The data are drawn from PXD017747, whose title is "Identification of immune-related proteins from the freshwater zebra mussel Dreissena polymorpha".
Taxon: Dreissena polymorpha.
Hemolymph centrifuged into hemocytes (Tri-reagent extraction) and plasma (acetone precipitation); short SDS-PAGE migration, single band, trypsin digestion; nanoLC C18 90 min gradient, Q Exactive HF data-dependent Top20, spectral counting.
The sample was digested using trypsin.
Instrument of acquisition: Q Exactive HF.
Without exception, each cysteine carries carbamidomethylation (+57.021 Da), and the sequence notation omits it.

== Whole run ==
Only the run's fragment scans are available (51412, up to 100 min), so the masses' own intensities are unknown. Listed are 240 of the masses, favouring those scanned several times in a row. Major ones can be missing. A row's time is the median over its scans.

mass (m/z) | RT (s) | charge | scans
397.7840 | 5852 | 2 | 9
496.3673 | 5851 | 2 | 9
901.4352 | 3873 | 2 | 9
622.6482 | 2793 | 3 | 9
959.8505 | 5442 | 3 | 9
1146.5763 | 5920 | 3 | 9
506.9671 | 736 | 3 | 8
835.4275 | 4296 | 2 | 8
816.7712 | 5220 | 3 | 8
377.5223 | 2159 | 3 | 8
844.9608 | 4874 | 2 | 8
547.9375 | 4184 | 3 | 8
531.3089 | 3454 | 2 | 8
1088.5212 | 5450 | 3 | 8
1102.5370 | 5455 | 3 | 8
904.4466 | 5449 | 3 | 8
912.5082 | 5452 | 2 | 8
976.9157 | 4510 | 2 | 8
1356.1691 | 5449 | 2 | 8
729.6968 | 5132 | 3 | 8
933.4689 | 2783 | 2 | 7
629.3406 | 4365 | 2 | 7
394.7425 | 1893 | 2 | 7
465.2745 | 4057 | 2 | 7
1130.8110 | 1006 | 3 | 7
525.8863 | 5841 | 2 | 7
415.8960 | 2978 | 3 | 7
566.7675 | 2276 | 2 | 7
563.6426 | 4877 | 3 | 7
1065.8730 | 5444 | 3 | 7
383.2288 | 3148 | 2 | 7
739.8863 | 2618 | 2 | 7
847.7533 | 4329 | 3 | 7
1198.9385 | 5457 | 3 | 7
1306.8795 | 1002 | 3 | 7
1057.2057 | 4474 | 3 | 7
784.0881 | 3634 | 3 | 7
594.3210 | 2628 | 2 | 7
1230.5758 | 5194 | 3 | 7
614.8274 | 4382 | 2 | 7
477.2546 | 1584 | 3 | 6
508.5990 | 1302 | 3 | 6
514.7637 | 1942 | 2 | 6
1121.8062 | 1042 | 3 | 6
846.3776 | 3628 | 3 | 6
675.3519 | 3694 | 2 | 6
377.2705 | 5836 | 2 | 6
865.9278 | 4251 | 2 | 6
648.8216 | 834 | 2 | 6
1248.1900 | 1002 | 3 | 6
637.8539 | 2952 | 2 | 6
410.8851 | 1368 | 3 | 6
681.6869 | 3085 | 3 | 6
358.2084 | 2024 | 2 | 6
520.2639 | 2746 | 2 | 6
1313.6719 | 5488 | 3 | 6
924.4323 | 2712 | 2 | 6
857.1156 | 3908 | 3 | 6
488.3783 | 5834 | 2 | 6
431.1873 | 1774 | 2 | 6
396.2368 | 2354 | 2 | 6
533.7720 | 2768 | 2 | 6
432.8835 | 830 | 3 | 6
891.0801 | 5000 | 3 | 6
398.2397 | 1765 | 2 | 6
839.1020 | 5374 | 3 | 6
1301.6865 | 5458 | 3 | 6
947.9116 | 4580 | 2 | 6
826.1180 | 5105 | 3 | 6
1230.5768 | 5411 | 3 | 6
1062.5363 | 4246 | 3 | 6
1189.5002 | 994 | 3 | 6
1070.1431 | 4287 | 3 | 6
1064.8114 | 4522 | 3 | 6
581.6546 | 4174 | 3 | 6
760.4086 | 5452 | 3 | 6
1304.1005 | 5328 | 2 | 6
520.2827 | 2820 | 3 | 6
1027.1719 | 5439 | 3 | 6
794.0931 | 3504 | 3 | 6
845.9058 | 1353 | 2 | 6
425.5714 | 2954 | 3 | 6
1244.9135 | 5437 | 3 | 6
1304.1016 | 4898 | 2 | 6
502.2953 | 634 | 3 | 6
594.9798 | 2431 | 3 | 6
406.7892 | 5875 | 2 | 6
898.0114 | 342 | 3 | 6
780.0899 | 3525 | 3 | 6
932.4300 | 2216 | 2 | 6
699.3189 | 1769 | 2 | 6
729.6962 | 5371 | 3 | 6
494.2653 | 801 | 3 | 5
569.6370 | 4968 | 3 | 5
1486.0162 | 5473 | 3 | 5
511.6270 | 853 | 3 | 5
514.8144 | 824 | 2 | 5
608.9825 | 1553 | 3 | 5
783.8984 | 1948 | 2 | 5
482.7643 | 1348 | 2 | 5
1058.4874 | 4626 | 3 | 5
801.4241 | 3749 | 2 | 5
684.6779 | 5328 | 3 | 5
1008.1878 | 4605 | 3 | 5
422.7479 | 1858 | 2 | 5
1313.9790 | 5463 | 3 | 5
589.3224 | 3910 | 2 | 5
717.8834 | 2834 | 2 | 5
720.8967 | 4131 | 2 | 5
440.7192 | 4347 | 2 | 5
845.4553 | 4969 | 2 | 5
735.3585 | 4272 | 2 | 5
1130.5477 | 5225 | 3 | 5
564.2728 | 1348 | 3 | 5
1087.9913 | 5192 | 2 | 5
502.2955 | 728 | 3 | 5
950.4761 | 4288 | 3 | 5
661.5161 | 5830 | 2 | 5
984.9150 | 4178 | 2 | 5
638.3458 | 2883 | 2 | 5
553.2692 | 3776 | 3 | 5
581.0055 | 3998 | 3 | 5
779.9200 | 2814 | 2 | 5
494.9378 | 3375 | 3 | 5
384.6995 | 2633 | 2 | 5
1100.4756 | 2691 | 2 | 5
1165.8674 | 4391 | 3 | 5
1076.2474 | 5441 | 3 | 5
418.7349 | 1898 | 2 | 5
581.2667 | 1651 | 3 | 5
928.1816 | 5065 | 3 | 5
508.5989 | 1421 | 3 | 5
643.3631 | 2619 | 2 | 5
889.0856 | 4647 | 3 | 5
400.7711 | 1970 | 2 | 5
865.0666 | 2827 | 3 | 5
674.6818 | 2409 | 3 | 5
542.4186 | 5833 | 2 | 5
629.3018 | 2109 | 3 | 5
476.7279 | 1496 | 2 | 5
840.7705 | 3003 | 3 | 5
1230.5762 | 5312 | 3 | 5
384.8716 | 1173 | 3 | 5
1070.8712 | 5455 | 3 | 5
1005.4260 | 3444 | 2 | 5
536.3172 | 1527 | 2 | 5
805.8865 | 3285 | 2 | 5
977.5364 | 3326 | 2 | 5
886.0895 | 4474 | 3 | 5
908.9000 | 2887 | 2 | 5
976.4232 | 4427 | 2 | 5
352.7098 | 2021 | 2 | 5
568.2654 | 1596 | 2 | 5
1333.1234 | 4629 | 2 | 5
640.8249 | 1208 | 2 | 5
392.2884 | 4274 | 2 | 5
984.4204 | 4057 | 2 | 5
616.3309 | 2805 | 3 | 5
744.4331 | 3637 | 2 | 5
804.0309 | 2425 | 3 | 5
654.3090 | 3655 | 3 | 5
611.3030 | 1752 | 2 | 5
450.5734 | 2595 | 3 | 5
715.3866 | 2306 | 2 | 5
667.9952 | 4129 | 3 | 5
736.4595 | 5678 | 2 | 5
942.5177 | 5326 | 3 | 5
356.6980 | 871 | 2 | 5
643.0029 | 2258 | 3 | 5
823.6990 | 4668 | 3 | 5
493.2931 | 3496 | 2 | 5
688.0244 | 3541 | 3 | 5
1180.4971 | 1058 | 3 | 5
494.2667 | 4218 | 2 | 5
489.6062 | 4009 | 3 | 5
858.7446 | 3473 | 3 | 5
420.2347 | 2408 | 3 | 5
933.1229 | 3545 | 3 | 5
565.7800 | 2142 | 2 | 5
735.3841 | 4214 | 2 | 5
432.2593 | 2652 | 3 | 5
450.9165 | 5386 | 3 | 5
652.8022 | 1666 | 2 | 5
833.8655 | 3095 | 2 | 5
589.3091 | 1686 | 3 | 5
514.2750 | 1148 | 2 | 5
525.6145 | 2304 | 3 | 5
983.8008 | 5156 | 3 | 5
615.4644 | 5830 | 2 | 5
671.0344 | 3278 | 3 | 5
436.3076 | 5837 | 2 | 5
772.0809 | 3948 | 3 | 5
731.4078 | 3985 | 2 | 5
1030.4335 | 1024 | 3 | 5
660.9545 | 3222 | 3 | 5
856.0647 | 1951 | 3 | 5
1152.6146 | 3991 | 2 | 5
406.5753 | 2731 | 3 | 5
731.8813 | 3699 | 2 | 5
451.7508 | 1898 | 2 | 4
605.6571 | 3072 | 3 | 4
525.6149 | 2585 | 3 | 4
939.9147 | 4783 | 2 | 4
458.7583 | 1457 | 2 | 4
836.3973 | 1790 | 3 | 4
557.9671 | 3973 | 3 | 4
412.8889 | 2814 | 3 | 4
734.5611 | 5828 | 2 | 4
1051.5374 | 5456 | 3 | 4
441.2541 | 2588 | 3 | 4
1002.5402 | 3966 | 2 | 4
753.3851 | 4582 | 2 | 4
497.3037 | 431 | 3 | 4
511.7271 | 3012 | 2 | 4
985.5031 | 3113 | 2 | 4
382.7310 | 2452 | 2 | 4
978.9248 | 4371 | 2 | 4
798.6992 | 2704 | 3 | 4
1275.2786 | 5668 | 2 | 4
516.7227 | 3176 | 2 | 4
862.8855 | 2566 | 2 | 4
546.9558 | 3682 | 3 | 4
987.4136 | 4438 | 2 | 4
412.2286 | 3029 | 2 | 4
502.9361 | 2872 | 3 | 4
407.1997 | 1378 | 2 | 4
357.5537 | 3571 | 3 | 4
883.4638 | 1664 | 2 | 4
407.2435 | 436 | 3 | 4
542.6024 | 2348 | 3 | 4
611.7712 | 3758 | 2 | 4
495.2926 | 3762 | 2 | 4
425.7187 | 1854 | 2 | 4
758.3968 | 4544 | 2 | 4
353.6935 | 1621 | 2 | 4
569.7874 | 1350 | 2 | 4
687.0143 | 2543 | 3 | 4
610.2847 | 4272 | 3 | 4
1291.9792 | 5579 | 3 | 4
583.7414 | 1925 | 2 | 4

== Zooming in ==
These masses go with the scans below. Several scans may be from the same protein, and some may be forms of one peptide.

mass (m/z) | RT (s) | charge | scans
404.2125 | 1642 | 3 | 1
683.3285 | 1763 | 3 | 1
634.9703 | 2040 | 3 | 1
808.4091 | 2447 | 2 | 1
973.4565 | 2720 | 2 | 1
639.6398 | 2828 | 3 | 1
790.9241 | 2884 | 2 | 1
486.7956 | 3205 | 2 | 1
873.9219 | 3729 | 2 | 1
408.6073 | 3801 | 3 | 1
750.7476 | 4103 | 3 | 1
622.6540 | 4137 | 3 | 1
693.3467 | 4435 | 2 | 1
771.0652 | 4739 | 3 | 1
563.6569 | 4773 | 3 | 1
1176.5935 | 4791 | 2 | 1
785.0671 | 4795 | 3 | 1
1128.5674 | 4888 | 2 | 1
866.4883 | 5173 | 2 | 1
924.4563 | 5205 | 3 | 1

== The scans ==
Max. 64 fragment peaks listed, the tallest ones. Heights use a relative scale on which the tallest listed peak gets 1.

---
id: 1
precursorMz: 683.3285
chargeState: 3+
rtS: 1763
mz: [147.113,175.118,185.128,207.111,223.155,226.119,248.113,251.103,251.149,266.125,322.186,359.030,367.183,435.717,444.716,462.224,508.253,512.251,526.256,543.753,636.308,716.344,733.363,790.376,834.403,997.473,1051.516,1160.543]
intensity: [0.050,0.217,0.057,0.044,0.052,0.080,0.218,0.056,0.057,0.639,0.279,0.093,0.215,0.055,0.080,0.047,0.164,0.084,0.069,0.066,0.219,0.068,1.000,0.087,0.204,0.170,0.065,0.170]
Sequences that fit:
#1 GAHIKEHDYYTPQGEFR 99%
Peaks accounted for:
m/z 175.118: y(1)
m/z 322.186: y(2)
m/z 226.119: y(3)^2+
m/z 508.253: y(4)
m/z 636.308: y(5)
m/z 733.363: y(6)
m/z 367.183: y(6)^2+
m/z 834.403: y(7)
m/z 997.473: y(8)
m/z 1160.543: y(9)
m/z 266.125: b(3)
m/z 444.716: b(8)^2+
m/z 1051.516: b(9)
m/z 526.256: b(9)^2+
m/z 716.344: y(6)-17
m/z 248.113: b(3)-18
m/z 435.717: b(8)-18^2+
m/z 790.376: b(14)-18^2+
m/z 223.155: int. HI-28
m/z 251.149: int. HI

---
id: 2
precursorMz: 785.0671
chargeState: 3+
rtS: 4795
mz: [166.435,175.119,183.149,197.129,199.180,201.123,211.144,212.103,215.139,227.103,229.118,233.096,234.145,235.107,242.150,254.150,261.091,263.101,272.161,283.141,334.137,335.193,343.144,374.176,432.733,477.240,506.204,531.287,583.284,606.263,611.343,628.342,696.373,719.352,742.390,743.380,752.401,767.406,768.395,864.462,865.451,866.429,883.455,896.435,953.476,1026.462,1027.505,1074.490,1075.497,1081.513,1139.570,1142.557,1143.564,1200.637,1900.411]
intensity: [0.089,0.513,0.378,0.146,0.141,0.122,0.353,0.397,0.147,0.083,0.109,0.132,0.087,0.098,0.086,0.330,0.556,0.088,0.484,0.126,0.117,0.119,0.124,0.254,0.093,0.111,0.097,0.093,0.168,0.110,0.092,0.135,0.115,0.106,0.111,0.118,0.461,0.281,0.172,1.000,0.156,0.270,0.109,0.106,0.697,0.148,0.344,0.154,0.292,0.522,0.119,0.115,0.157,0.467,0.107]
Sequences that fit:
#1 GTLLIGDGDPLSADYPAISSAYR at M+1 90%
Peaks accounted for:
m/z 175.119: y(1)
m/z 583.284: y(5)
m/z 696.373: y(6)
m/z 767.406: y(7)
m/z 864.462: y(8)
m/z 432.733: y(8)^2+
m/z 1142.557: y(10)
m/z 272.161: b(3)
m/z 283.141: y(5)-18^2+
m/z 1139.570: y(22)-17^2+
m/z 254.150: b(3)-18
m/z 1143.564: y(10) M+1

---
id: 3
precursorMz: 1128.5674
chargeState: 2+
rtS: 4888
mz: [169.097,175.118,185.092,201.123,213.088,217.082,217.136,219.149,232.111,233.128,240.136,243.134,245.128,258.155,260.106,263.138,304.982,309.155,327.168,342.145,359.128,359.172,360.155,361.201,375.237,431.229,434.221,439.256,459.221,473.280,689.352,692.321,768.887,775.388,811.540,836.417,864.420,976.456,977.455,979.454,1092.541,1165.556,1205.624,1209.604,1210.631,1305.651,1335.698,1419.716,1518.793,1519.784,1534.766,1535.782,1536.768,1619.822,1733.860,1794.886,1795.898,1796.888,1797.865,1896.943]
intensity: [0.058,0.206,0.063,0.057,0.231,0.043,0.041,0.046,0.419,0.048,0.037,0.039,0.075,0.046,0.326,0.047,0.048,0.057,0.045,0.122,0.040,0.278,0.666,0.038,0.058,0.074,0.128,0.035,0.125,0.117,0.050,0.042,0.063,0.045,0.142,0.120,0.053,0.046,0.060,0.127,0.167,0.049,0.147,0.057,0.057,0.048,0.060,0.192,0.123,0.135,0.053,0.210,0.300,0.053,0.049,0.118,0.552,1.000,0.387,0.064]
Sequences that fit:
#1 DPFVPYPTQCLVFSEGQLR at M+3 80%
Peaks accounted for:
m/z 175.118: y(1)
m/z 473.280: y(4)
m/z 689.352: y(6)
m/z 836.417: y(7)
m/z 1534.766: y(13)
m/z 1794.886: y(15)
m/z 213.088: b(2)
m/z 360.155: b(3)
m/z 459.221: b(4)
m/z 1419.716: y(12)-18
m/z 342.145: b(3)-18
m/z 185.092: a(2)
m/z 431.229: a(4)
m/z 309.155: int. PTQ-18
m/z 327.168: int. PTQ
m/z 1535.782: y(13) M+1
m/z 1795.898: y(15) M+1
m/z 1796.888: y(15) M+2

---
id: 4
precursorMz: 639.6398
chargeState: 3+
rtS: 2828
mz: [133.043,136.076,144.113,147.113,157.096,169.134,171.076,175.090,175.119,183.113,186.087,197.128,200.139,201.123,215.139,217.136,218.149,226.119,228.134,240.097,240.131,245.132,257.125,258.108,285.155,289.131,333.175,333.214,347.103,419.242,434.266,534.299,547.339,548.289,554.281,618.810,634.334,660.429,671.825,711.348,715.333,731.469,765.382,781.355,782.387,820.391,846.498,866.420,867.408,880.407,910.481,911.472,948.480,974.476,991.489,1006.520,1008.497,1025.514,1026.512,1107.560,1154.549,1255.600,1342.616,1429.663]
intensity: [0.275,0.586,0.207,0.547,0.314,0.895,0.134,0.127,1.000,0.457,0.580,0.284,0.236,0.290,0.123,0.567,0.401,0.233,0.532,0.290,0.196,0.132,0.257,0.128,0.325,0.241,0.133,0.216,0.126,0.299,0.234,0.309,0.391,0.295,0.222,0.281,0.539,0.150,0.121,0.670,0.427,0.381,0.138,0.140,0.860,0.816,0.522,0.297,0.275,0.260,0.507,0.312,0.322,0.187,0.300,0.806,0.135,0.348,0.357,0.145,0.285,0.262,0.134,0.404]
Sequences that fit:
#1 VGQAMSSTEDKAYEIMR at M+1 99%
Peaks accounted for:
m/z 175.119: y(1)
m/z 419.242: y(3)
m/z 548.289: y(4)
m/z 711.348: y(5)
m/z 782.387: y(6)
m/z 910.481: y(7)
m/z 1025.514: y(8)
m/z 1154.549: y(9)
m/z 1255.600: y(10)
m/z 1342.616: y(11)
m/z 671.825: y(11)^2+
m/z 1429.663: y(12)
m/z 715.333: y(12)^2+
m/z 880.407: y(15)^2+
m/z 157.096: b(2)
m/z 285.155: b(3)
m/z 289.131: y(2)-17
m/z 257.125: int. GQA
m/z 136.076: imm. Y
m/z 1026.512: y(8) M+1

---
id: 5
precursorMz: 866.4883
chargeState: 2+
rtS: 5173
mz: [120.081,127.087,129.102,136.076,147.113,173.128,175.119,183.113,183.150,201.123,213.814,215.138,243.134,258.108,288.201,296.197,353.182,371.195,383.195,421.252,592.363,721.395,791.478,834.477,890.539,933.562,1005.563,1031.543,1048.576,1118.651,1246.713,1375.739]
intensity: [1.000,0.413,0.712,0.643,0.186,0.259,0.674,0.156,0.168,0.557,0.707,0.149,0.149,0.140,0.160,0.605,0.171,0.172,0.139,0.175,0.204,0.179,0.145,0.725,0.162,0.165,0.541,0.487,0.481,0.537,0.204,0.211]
Sequences that fit: unassigned

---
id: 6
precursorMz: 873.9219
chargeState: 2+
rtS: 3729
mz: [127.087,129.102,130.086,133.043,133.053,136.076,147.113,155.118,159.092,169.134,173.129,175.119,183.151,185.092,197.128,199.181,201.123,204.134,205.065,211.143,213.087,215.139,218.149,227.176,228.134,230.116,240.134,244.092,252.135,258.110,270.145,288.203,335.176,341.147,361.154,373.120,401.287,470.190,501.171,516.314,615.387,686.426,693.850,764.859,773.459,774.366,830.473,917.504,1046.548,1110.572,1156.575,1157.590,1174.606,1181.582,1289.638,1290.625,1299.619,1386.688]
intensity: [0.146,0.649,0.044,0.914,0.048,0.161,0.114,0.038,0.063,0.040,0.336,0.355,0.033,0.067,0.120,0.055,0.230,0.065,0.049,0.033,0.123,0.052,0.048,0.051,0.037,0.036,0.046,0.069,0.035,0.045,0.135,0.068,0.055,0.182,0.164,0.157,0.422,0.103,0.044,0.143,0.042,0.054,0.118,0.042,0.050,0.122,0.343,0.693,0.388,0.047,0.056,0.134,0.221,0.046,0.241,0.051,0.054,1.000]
Sequences that fit:
#1 SLCPDQESGSAVDLLR 99%
Peaks accounted for:
m/z 175.119: y(1)
m/z 288.203: y(2)
m/z 401.287: y(3)
m/z 516.314: y(4)
m/z 615.387: y(5)
m/z 686.426: y(6)
m/z 773.459: y(7)
m/z 830.473: y(8)
m/z 917.504: y(9)
m/z 1046.548: y(10)
m/z 1174.606: y(11)
m/z 1289.638: y(12)
m/z 1386.688: y(13)
m/z 693.850: y(13)^2+
m/z 201.123: b(2)
m/z 361.154: b(3)
m/z 1157.590: y(11)-17
m/z 764.859: y(14)-18^2+
m/z 173.129: a(2)
m/z 185.092: int. PD-28
m/z 199.181: int. LL-28
m/z 213.087: int. PD
m/z 227.176: int. LL
m/z 244.092: int. DQ
m/z 258.110: int. QE
m/z 341.147: int. PDQ
m/z 373.120: int. CPD
m/z 470.190: int. PDQE
m/z 133.043: imm. C(cam)

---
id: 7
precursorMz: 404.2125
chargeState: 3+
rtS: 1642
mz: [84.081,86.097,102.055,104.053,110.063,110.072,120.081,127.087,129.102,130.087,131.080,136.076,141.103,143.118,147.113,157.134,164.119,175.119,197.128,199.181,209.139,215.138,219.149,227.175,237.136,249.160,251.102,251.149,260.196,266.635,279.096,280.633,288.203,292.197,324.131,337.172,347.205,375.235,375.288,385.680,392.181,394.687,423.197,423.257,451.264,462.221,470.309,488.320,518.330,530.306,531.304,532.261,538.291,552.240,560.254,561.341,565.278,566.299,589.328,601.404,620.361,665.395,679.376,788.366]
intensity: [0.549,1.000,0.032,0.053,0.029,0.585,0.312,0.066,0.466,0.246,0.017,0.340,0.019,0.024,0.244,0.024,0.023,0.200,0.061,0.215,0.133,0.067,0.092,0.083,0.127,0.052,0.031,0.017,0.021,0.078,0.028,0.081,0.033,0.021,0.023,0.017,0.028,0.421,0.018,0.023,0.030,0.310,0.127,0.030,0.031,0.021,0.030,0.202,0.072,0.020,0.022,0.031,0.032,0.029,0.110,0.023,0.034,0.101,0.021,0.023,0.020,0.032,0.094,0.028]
Sequences that fit:
#1 HVADHIDYIK 99%
Peaks accounted for:
m/z 147.113: y(1)
m/z 260.196: y(2)
m/z 423.257: y(3)
m/z 538.291: y(4)
m/z 237.136: b(2)
m/z 423.197: b(4)
m/z 560.254: b(5)
m/z 280.633: b(5)^2+
m/z 337.172: b(6)^2+
m/z 788.366: b(7)
m/z 394.687: b(7)^2+
m/z 129.102: y(1)-18
m/z 130.087: y(1)-17
m/z 385.680: b(7)-18^2+
m/z 209.139: a(2)
m/z 532.261: a(5)
m/z 251.102: int. DY-28
m/z 251.149: int. HI
m/z 279.096: int. DY
m/z 324.131: int. ADH
m/z 392.181: int. IDY
m/z 84.081: imm. K-17
m/z 86.097: imm. L/I
m/z 110.072: imm. H
m/z 136.076: imm. Y

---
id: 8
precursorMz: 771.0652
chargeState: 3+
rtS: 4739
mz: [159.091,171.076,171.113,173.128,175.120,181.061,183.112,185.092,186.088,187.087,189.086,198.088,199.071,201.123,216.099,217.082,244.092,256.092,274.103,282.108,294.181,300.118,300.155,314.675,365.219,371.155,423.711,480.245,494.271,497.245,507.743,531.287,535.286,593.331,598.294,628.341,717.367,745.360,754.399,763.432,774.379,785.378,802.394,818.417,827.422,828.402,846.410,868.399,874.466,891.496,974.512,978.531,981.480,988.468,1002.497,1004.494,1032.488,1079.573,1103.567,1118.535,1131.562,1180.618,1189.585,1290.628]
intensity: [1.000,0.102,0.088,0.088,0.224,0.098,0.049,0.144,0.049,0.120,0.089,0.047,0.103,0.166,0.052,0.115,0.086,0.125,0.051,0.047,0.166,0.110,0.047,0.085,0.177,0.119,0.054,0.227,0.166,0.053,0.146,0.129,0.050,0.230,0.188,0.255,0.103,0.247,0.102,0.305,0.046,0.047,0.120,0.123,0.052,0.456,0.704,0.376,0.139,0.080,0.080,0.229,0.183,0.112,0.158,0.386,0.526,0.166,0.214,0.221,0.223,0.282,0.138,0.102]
Sequences that fit:
#1 RNPETFTWVTTSQGIIDAFK 99%
Peaks accounted for:
m/z 294.181: y(2)
m/z 365.219: y(3)
m/z 183.112: y(3)^2+
m/z 480.245: y(4)
m/z 593.331: y(5)
m/z 763.432: y(7)
m/z 891.496: y(8)
m/z 978.531: y(9)
m/z 1079.573: y(10)
m/z 1180.618: y(11)
m/z 497.245: b(4)
m/z 598.294: b(5)
m/z 745.360: b(6)
m/z 846.410: b(7)
m/z 423.711: b(7)^2+
m/z 1032.488: b(8)
m/z 1131.562: b(9)
m/z 874.466: y(8)-17
m/z 531.287: y(10)-18^2+
m/z 828.402: b(7)-18
m/z 507.743: b(8)-18^2+
m/z 717.367: a(6)
m/z 818.417: a(7)
m/z 1004.494: a(8)
m/z 1103.567: a(9)
m/z 171.076: int. TS-18
m/z 171.113: int. GI
m/z 173.128: int. VT-28
m/z 186.088: int. QG
m/z 189.086: int. TS
m/z 198.088: int. SQ-18
m/z 201.123: int. VT
m/z 216.099: int. SQ
m/z 300.155: int. IDA
m/z 159.091: imm. W
Likely co-fragmented peptide: ESTALQDMFTAHIGAMDTFAR, charge 3, m/z 771.69; its peaks: y(1) 175.120, b(2) 217.082, y(4) 494.271, y(8) 868.399, y(9) 981.480, y(10) 1118.535, y(11) 1189.585, y(12) 1290.628

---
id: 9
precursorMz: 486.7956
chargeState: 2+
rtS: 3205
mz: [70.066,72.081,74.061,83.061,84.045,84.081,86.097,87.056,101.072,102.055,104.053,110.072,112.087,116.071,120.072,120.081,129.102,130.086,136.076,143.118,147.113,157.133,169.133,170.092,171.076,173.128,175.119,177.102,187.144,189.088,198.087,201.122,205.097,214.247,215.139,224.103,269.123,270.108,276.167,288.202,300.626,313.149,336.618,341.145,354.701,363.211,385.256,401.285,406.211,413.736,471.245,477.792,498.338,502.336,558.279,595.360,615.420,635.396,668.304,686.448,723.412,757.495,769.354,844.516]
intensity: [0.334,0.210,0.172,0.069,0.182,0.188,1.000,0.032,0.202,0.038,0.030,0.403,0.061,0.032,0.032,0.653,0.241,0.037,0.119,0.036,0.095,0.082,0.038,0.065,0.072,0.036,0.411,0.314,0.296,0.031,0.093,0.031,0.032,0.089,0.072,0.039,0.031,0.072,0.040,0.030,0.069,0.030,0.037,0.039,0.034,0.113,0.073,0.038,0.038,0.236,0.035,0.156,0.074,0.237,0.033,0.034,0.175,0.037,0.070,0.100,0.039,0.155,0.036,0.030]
Sequences that fit:
#1 QSAALTLLR 99%
Peaks accounted for:
m/z 175.119: y(1)
m/z 288.202: y(2)
m/z 401.285: y(3)
m/z 502.336: y(4)
m/z 615.420: y(5)
m/z 686.448: y(6)
m/z 757.495: y(7)
m/z 844.516: y(8)
m/z 198.087: b(2)-18
m/z 269.123: b(3)-18
m/z 270.108: b(3)-17
m/z 341.145: b(4)-17
m/z 101.072: a(1)
m/z 477.792: prec-18^2+
m/z 74.061: imm. T
m/z 84.045: imm. Q-17
m/z 86.097: imm. L/I
m/z 112.087: imm. R-17

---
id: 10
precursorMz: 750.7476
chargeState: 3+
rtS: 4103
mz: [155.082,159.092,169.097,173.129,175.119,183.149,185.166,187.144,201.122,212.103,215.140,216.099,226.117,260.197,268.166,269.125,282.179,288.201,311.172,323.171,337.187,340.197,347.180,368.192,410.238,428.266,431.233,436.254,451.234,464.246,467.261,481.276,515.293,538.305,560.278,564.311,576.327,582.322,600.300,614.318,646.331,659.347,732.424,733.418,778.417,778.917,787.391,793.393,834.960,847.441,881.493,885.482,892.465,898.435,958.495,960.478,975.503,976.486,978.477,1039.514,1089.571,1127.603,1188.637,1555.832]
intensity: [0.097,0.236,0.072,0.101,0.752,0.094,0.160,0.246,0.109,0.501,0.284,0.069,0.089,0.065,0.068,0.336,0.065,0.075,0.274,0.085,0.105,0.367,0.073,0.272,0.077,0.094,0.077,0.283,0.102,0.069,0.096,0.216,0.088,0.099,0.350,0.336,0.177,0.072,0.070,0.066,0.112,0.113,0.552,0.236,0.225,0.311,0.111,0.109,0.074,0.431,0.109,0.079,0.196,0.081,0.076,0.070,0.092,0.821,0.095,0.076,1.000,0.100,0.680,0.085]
Sequences that fit:
#1 IGPNVTIGPNVVIEDGVCIKR 99%
Peaks accounted for:
m/z 175.119: y(1)
m/z 576.327: y(4)
m/z 732.424: y(6)
m/z 847.441: y(7)
m/z 976.486: y(8)
m/z 1089.571: y(9)
m/z 1188.637: y(10)
m/z 1555.832: y(14)
m/z 778.417: y(14)^2+
m/z 834.960: y(15)^2+
m/z 885.482: y(16)^2+
m/z 268.166: b(3)
m/z 481.276: b(5)
m/z 582.322: b(6)
m/z 464.246: b(5)-17
m/z 564.311: b(6)-18
m/z 155.082: int. GP
m/z 173.129: int. VT-28
m/z 187.144: int. TI-28
m/z 201.122: int. VT
m/z 212.103: int. PN
m/z 215.140: int. TI
m/z 269.125: int. GPN
m/z 311.172: int. PNV
m/z 368.192: int. GPNV
m/z 410.238: int. PNVV
m/z 778.917: y(14)^2+ M+1

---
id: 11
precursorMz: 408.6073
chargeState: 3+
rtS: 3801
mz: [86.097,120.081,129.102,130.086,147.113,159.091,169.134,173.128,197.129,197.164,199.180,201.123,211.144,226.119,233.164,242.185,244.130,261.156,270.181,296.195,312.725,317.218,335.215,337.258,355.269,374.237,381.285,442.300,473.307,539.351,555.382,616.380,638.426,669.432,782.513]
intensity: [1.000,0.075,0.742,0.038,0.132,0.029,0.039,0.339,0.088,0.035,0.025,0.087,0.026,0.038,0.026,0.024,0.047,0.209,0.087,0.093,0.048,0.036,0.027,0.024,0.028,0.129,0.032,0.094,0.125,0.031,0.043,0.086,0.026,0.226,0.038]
Sequences that fit:
#1 ISLKLPVVLNK 99%
Peaks accounted for:
m/z 147.113: y(1)
m/z 261.156: y(2)
m/z 374.237: y(3)
m/z 473.307: y(4)
m/z 669.432: y(6)
m/z 335.215: y(6)^2+
m/z 782.513: y(7)
m/z 201.123: b(2)
m/z 442.300: b(4)
m/z 555.382: b(5)
m/z 539.351: b(10)^2+
m/z 129.102: y(1)-18
m/z 130.086: y(1)-17
m/z 244.130: y(2)-17
m/z 296.195: b(3)-18
m/z 173.128: a(2)
m/z 169.134: int. PV-28
m/z 197.129: int. PV
m/z 211.144: int. LP
m/z 242.185: int. LK
m/z 355.269: int. LKL
m/z 86.097: imm. L/I

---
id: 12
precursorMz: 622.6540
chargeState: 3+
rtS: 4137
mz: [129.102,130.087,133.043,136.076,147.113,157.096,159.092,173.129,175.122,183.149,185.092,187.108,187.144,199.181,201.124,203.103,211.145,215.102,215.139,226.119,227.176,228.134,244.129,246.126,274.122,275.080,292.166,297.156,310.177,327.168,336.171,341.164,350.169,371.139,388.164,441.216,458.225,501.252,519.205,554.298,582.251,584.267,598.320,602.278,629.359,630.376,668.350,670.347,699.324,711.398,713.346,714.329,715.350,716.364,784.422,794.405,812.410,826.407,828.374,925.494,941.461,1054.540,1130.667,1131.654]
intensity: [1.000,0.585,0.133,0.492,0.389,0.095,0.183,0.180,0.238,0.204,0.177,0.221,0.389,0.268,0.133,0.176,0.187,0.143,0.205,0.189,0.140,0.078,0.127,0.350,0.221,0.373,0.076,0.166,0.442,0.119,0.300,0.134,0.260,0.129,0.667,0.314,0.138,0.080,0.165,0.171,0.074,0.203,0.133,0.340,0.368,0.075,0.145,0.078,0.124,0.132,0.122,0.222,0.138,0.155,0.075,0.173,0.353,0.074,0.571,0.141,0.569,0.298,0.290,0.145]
Sequences that fit:
#1 VDKDGSPILLNCLMYK 99%
Peaks accounted for:
m/z 147.113: y(1)
m/z 310.177: y(2)
m/z 441.216: y(3)
m/z 554.298: y(4)
m/z 714.329: y(5)
m/z 828.374: y(6)
m/z 941.461: y(7)
m/z 1054.540: y(8)
m/z 215.102: b(2)
m/z 458.225: b(4)
m/z 602.278: b(6)
m/z 699.324: b(7)
m/z 350.169: b(7)^2+
m/z 812.410: b(8)
m/z 925.494: b(9)
m/z 129.102: y(1)-18
m/z 130.087: y(1)-17
m/z 292.166: y(2)-18
m/z 584.267: b(6)-18
m/z 341.164: b(7)-18^2+
m/z 794.405: b(8)-18
m/z 187.108: a(2)
m/z 784.422: a(8)
m/z 157.096: int. SP-28
m/z 183.149: int. PI-28
m/z 185.092: int. SP
m/z 199.181: int. IL-28
m/z 211.145: int. PI
m/z 227.176: int. IL
m/z 228.134: int. LN
m/z 244.129: int. DK
m/z 246.126: int. CL-28
m/z 274.122: int. CL
m/z 275.080: int. NC
m/z 388.164: int. LNC
m/z 501.252: int. LLNC
m/z 519.205: int. NCLM
m/z 133.043: imm. C(cam)
m/z 136.076: imm. Y

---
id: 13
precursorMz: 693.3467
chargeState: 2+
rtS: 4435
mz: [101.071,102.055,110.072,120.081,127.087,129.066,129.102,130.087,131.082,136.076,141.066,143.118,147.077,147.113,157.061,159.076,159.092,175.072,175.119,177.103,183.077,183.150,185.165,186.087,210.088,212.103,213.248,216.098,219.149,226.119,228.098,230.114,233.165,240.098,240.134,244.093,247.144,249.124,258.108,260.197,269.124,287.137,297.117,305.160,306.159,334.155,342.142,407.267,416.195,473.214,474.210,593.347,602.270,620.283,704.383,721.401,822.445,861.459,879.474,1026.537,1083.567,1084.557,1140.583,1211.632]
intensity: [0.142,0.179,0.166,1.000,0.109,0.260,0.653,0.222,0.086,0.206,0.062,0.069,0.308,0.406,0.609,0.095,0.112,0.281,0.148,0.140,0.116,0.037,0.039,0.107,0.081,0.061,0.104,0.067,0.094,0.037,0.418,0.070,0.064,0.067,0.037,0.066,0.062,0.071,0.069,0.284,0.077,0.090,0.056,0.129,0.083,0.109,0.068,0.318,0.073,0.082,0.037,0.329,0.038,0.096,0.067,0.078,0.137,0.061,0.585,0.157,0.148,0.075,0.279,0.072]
Sequences that fit:
#1 SSAGGFGTQWFLK 99%
Peaks accounted for:
m/z 147.113: y(1)
m/z 260.197: y(2)
m/z 407.267: y(3)
m/z 593.347: y(4)
m/z 721.401: y(5)
m/z 822.445: y(6)
m/z 879.474: y(7)
m/z 1026.537: y(8)
m/z 1083.567: y(9)
m/z 1140.583: y(10)
m/z 1211.632: y(11)
m/z 175.072: b(2)
m/z 129.102: y(1)-18
m/z 130.087: y(1)-17
m/z 704.383: y(5)-17
m/z 861.459: y(7)-18
m/z 157.061: b(2)-18
m/z 228.098: b(3)-18
m/z 342.142: b(5)-18
m/z 147.077: a(2)
m/z 129.066: int. AG
m/z 131.082: int. SA-28
m/z 141.066: int. SA-18
m/z 159.076: int. SA
m/z 186.087: int. AGG
m/z 212.103: int. TQ-18
m/z 216.098: int. SAG
m/z 230.114: int. TQ
m/z 269.124: int. GTQ-18
m/z 287.137: int. GTQ
m/z 306.159: int. WF-28
m/z 334.155: int. WF
m/z 416.195: int. TQW
m/z 473.214: int. GTQW
m/z 101.071: imm. Q
m/z 120.081: imm. F
m/z 159.092: imm. W

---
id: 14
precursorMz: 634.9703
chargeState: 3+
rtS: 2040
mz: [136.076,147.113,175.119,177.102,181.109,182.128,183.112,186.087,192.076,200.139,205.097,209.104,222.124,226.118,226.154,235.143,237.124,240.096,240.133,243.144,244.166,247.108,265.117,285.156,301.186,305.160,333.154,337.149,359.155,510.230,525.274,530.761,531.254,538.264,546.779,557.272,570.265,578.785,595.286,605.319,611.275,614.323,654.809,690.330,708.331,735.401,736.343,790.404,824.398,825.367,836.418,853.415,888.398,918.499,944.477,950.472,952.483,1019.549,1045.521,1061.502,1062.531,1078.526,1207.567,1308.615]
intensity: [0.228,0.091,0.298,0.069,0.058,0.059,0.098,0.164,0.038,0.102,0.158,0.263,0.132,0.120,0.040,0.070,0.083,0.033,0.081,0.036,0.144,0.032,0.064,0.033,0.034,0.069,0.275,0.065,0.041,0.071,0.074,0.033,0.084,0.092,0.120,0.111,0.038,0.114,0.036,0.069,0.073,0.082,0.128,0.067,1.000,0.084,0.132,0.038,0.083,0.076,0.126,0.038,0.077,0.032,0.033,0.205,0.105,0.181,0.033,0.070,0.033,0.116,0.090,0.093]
Sequences that fit:
#1 FGQVYTEQNKPTGYDR 99%
Peaks accounted for:
m/z 175.119: y(1)
m/z 510.230: y(4)
m/z 611.275: y(5)
m/z 708.331: y(6)
m/z 836.418: y(7)
m/z 950.472: y(8)
m/z 1078.526: y(9)
m/z 1207.567: y(10)
m/z 1308.615: y(11)
m/z 654.809: y(11)^2+
m/z 736.343: y(12)^2+
m/z 205.097: b(2)
m/z 333.154: b(3)
m/z 595.286: b(5)
m/z 825.367: b(7)
m/z 247.108: y(4)-17^2+
m/z 1061.502: y(9)-17
m/z 530.761: y(9)-18^2+
m/z 531.254: y(9)-17^2+
m/z 177.102: a(2)
m/z 305.160: a(3)
m/z 186.087: int. GQ
m/z 226.154: int. KP
m/z 237.124: int. YT-28
m/z 243.144: int. NK
m/z 265.117: int. YT
m/z 285.156: int. GQV
m/z 359.155: int. TEQ
m/z 136.076: imm. Y

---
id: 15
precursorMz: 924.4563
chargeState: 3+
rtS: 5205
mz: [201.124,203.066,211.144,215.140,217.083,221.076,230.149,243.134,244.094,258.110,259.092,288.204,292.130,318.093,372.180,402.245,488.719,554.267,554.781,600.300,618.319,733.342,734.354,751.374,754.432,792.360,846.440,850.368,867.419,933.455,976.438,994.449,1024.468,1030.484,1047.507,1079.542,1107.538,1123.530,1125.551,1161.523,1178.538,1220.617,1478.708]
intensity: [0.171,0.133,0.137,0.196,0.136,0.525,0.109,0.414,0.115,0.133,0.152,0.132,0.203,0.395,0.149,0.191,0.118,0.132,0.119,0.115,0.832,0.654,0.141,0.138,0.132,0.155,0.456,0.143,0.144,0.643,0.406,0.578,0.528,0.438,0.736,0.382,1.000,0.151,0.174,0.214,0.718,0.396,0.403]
Sequences that fit:
#1 YLRDEDTTIIEELMNSIDSENIR at M+2 90%
Peaks accounted for:
m/z 288.204: y(2)
m/z 402.245: y(3)
m/z 618.319: y(5)
m/z 733.342: y(6)
m/z 846.440: y(7)
m/z 933.455: y(8)
m/z 1047.507: y(9)
m/z 1178.538: y(10)
m/z 792.360: b(6)
m/z 994.449: b(8)
m/z 1107.538: b(9)
m/z 554.267: b(9)^2+
m/z 1220.617: b(10)
m/z 1478.708: b(12)
m/z 600.300: y(5)-18
m/z 1030.484: y(9)-17
m/z 1161.523: y(10)-17
m/z 976.438: b(8)-18
m/z 488.719: b(8)-18^2+
m/z 1079.542: a(9)
m/z 201.124: int. SI
m/z 203.066: int. DS
m/z 215.140: int. TI
m/z 217.083: int. DT
m/z 243.134: int. IE
m/z 244.094: int. EN
m/z 259.092: int. EE

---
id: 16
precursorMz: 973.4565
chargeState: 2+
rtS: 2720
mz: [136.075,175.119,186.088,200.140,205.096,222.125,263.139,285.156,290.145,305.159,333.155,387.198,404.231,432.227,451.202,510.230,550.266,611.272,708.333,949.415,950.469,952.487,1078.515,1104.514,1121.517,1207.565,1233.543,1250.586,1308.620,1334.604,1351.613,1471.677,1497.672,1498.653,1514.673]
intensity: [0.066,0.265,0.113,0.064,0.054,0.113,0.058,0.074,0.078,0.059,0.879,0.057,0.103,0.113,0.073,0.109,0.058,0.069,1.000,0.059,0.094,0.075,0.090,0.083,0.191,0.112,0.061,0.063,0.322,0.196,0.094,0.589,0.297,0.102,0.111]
Relative to scan 14, this peptide measures about 43.01 Da heavier. Recurring here: scan 14's b(2), b(3), y(1), y(4), y(5) and y(6). Shifted by that mass: that scan's y(9) to 1121.517, y(10) to 1250.586, y(11) to 1351.613.
Sequences that fit:
#1 FGQVYTEQNK(+43.01)PTGYDR 50%
Peaks accounted for:
m/z 175.119: y(1)
m/z 290.145: y(2)
m/z 510.230: y(4)
m/z 611.272: y(5)
m/z 708.333: y(6)
m/z 1121.517: y(9)
m/z 1250.586: y(10)
m/z 1351.613: y(11)
m/z 1514.673: y(12)
m/z 205.096: b(2)
m/z 333.155: b(3)
m/z 432.227: b(4)
m/z 1104.514: y(9)-17
m/z 1233.543: y(10)-17
m/z 1334.604: y(11)-17
m/z 1497.672: y(12)-17
m/z 305.159: a(3)
m/z 404.231: a(4)
m/z 186.088: int. GQ
m/z 263.139: int. VY
m/z 285.156: int. GQV
m/z 136.075: imm. Y

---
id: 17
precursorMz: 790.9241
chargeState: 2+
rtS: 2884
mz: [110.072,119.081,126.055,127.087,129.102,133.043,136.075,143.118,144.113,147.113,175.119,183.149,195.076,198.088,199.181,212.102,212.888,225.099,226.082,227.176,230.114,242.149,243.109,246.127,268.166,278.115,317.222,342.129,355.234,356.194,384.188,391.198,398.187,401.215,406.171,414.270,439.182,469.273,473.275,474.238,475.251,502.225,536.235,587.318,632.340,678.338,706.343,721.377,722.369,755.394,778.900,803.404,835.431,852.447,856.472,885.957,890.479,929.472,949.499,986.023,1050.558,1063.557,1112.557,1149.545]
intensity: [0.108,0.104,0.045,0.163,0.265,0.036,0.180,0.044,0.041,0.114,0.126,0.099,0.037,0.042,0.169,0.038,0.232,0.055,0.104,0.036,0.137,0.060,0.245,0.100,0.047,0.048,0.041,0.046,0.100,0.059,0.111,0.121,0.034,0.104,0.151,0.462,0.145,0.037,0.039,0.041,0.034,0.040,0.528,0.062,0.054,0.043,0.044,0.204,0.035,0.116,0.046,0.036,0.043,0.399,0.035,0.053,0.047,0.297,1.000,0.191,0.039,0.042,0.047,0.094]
Sequences that fit:
#1 LLQNYPPPEDPAVK 90%
Peaks accounted for:
m/z 147.113: y(1)
m/z 317.222: y(3)
m/z 414.270: y(4)
m/z 755.394: y(7)
m/z 852.447: y(8)
m/z 949.499: y(9)
m/z 475.251: y(9)^2+
m/z 1112.557: y(10)
m/z 227.176: b(2)
m/z 355.234: b(3)
m/z 469.273: b(4)
m/z 632.340: b(5)
m/z 129.102: y(1)-18
m/z 1149.545: b(10)-18
m/z 199.181: a(2)
m/z 268.166: int. PAV
m/z 342.129: int. PED
m/z 356.194: int. LQN
m/z 406.171: int. QNY
m/z 439.182: int. PPED
m/z 536.235: int. PPPED
m/z 136.075: imm. Y

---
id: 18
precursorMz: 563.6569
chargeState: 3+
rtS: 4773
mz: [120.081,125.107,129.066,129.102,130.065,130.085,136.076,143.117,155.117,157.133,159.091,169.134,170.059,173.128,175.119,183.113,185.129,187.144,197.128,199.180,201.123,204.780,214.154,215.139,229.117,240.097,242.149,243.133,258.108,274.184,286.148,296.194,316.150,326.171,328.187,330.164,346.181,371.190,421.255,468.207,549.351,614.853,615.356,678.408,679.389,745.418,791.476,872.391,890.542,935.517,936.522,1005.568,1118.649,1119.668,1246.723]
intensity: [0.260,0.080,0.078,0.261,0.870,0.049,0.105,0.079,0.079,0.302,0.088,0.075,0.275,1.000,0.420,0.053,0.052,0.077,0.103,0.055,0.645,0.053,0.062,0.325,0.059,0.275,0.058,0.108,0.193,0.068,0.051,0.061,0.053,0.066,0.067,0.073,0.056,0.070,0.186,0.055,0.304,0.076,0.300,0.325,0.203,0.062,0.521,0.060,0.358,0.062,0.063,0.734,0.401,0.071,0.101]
Sequences that fit:
#1 LSLEQLDVIEKFVR 99%
Peaks accounted for:
m/z 175.119: y(1)
m/z 274.184: y(2)
m/z 421.255: y(3)
m/z 549.351: y(4)
m/z 791.476: y(6)
m/z 890.542: y(7)
m/z 1005.568: y(8)
m/z 1118.649: y(9)
m/z 1246.723: y(10)
m/z 201.123: b(2)
m/z 614.853: y(10)-18^2+
m/z 183.113: b(2)-18
m/z 296.194: b(3)-18
m/z 173.128: a(2)
m/z 214.154: int. QL-28
m/z 215.139: int. LE-28
m/z 229.117: int. LD
m/z 240.097: int. EQ-18
m/z 242.149: int. QL
m/z 243.133: int. LE
m/z 258.108: int. EQ
m/z 328.187: int. LDV
m/z 330.164: int. SLE
m/z 371.190: int. LEQ
m/z 120.081: imm. F

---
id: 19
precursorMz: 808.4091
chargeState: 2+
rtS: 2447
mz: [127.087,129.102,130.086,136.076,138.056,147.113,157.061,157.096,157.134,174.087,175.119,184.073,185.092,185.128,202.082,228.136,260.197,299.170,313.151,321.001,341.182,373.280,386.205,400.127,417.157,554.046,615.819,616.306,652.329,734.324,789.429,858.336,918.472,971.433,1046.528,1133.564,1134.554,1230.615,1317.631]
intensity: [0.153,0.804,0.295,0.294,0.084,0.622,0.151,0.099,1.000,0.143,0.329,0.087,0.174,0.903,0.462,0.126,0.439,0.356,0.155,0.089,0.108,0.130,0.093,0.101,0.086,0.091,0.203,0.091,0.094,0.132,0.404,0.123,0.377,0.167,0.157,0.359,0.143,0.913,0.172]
Sequences that fit:
#1 ALNSPSQECQQIIK 99%
Peaks accounted for:
m/z 147.113: y(1)
m/z 260.197: y(2)
m/z 373.280: y(3)
m/z 789.429: y(6)
m/z 918.472: y(7)
m/z 1046.528: y(8)
m/z 1133.564: y(9)
m/z 1230.615: y(10)
m/z 185.128: b(2)
m/z 299.170: b(3)
m/z 386.205: b(4)
m/z 129.102: y(1)-18
m/z 130.086: y(1)-17
m/z 157.134: a(2)
m/z 157.096: int. SP-28
m/z 174.087: int. NS-28
m/z 184.073: int. NS-18
m/z 185.092: int. SP
m/z 202.082: int. NS
m/z 228.136: int. LN
m/z 313.151: int. PSQ
m/z 417.157: int. CQQ

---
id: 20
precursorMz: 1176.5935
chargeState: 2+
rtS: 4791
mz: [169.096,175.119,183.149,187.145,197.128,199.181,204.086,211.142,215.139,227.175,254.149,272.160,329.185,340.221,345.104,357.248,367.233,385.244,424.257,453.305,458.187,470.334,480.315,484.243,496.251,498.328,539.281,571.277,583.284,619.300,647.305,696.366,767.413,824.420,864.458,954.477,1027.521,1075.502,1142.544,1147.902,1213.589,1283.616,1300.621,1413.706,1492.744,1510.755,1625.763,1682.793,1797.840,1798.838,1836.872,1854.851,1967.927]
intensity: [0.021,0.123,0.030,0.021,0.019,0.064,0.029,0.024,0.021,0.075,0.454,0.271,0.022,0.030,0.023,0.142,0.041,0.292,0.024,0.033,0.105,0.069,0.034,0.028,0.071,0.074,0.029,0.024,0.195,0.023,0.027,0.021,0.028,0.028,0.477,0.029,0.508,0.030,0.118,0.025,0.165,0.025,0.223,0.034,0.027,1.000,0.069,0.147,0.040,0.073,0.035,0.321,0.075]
Sequences that fit:
#1 GTLLIGDGDPLSADYPAISSAYR 98%
Peaks accounted for:
m/z 175.119: y(1)
m/z 496.251: y(4)
m/z 583.284: y(5)
m/z 696.366: y(6)
m/z 767.413: y(7)
m/z 864.458: y(8)
m/z 1027.521: y(9)
m/z 1142.544: y(10)
m/z 1213.589: y(11)
m/z 1300.621: y(12)
m/z 1413.706: y(13)
m/z 1510.755: y(14)
m/z 1625.763: y(15)
m/z 1682.793: y(16)
m/z 1797.840: y(17)
m/z 1854.851: y(18)
m/z 1967.927: y(19)
m/z 272.160: b(3)
m/z 385.244: b(4)
m/z 498.328: b(5)
m/z 1492.744: y(14)-18
m/z 254.149: b(3)-18
m/z 367.233: b(4)-18
m/z 480.315: b(5)-18
m/z 824.420: b(9)-18
m/z 357.248: a(4)
m/z 470.334: a(5)
m/z 169.096: int. PA
m/z 183.149: int. PL-28
m/z 187.145: int. TL-28
m/z 197.128: int. TL-18
m/z 199.181: int. LL-28
m/z 211.142: int. PL
m/z 215.139: int. TL
m/z 227.175: int. LL
m/z 345.104: int. GDGD
m/z 484.243: int. PLSAD
m/z 647.305: int. PLSADY
m/z 1798.838: y(17) M+1

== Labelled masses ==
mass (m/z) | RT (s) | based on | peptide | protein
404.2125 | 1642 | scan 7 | HVADHIDYIK | Dipeptidase (A0A9D4CBJ7)
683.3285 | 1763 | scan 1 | GAHIKEHDYYTPQGEFR | Dolichyl-diphosphooligosaccharide--protein glycosyltransferase subunit STT3A (A0A9D4NMX3)
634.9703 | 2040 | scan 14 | FGQVYTEQNKPTGYDR | Dolichyl-diphosphooligosaccharide--protein glycosyltransferase subunit STT3A (A0A9D4NMX3)
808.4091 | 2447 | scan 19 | ALNSPSQECQQIIK | AP-2 complex subunit alpha (A0A9D4MXL7)
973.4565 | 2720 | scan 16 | FGQVYTEQNK(+43.01)PTGYDR (uncertain) | Dolichyl-diphosphooligosaccharide--protein glycosyltransferase subunit STT3A (A0A9D4NMX3), if the peptide is right
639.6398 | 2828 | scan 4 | VGQAMSSTEDKAYEIMR at M+1 | Dolichyl-diphosphooligosaccharide--protein glycosyltransferase subunit STT3A (A0A9D4NMX3)
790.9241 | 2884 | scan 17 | LLQNYPPPEDPAVK | AP-2 complex subunit alpha (A0A9D4MXL7)
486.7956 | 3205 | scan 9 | QSAALTLLR | AP-2 complex subunit alpha (A0A9D4MXL7)
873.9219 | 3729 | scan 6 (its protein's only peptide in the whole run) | SLCPDQESGSAVDLLR | Protein FAM91A1 (A0A9D4KZP2) (rests on one peptide)
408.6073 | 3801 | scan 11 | ISLKLPVVLNK | AP-2 complex subunit alpha (A0A9D4MXL7)
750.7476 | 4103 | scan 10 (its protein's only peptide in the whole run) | IGPNVTIGPNVVIEDGVCIKR | mannose-1-phosphate guanylyltransferase (A0A9D4MRI8) (rests on one peptide)
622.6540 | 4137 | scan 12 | VDKDGSPILLNCLMYK | Dolichyl-diphosphooligosaccharide--protein glycosyltransferase subunit STT3A (A0A9D4NMX3)
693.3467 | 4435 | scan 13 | SSAGGFGTQWFLK | Dolichyl-diphosphooligosaccharide--protein glycosyltransferase subunit STT3A (A0A9D4NMX3)
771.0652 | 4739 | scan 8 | RNPETFTWVTTSQGIIDAFK | Dipeptidase (A0A9D4CBJ7)
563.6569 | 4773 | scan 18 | LSLEQLDVIEKFVR | a variant or close relative of Dipeptidase (A0A9D4CBJ7)
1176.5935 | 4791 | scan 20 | GTLLIGDGDPLSADYPAISSAYR | Uncharacterized protein (A0A9D4L7J0)
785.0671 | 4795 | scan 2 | GTLLIGDGDPLSADYPAISSAYR at M+1 | Uncharacterized protein (A0A9D4L7J0)
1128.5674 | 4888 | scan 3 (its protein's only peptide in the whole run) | DPFVPYPTQCLVFSEGQLR at M+3 (uncertain) | Protein FAM91A1 (A0A9D4KZP2), if the peptide is right (rests on one peptide)
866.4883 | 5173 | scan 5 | no label | -
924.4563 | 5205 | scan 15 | YLRDEDTTIIEELMNSIDSENIR at M+2 | Uncharacterized protein (A0A9D4L7J0)

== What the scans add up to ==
- Scans 1, 4, 12, 13 and 14: 5 peptides of Dolichyl-diphosphooligosaccharide--protein glycosyltransferase subunit STT3A (DPMN_022692, A0A9D4NMX3). These scans cover residues 3-15, 562-578, 616-648 and 654-669 of its 818 residues. Scan 16 may belong here too.
- Scans 2, 15 and 20: 2 peptides of Uncharacterized protein (DPMN_095519, A0A9D4L7J0). These scans cover residues 59-81 and 264-286 of its 516 residues.
- Scans 7, 8 and 18: 3 peptides of Dipeptidase (DPMN_063759, A0A9D4CBJ7) or of its close relatives.
- Scans 9, 11, 17 and 19: 4 peptides of AP-2 complex subunit alpha (DPMN_008037, A0A9D4MXL7). These scans cover residues 165-173, 263-276, 842-852 and 870-883 of its 903 residues.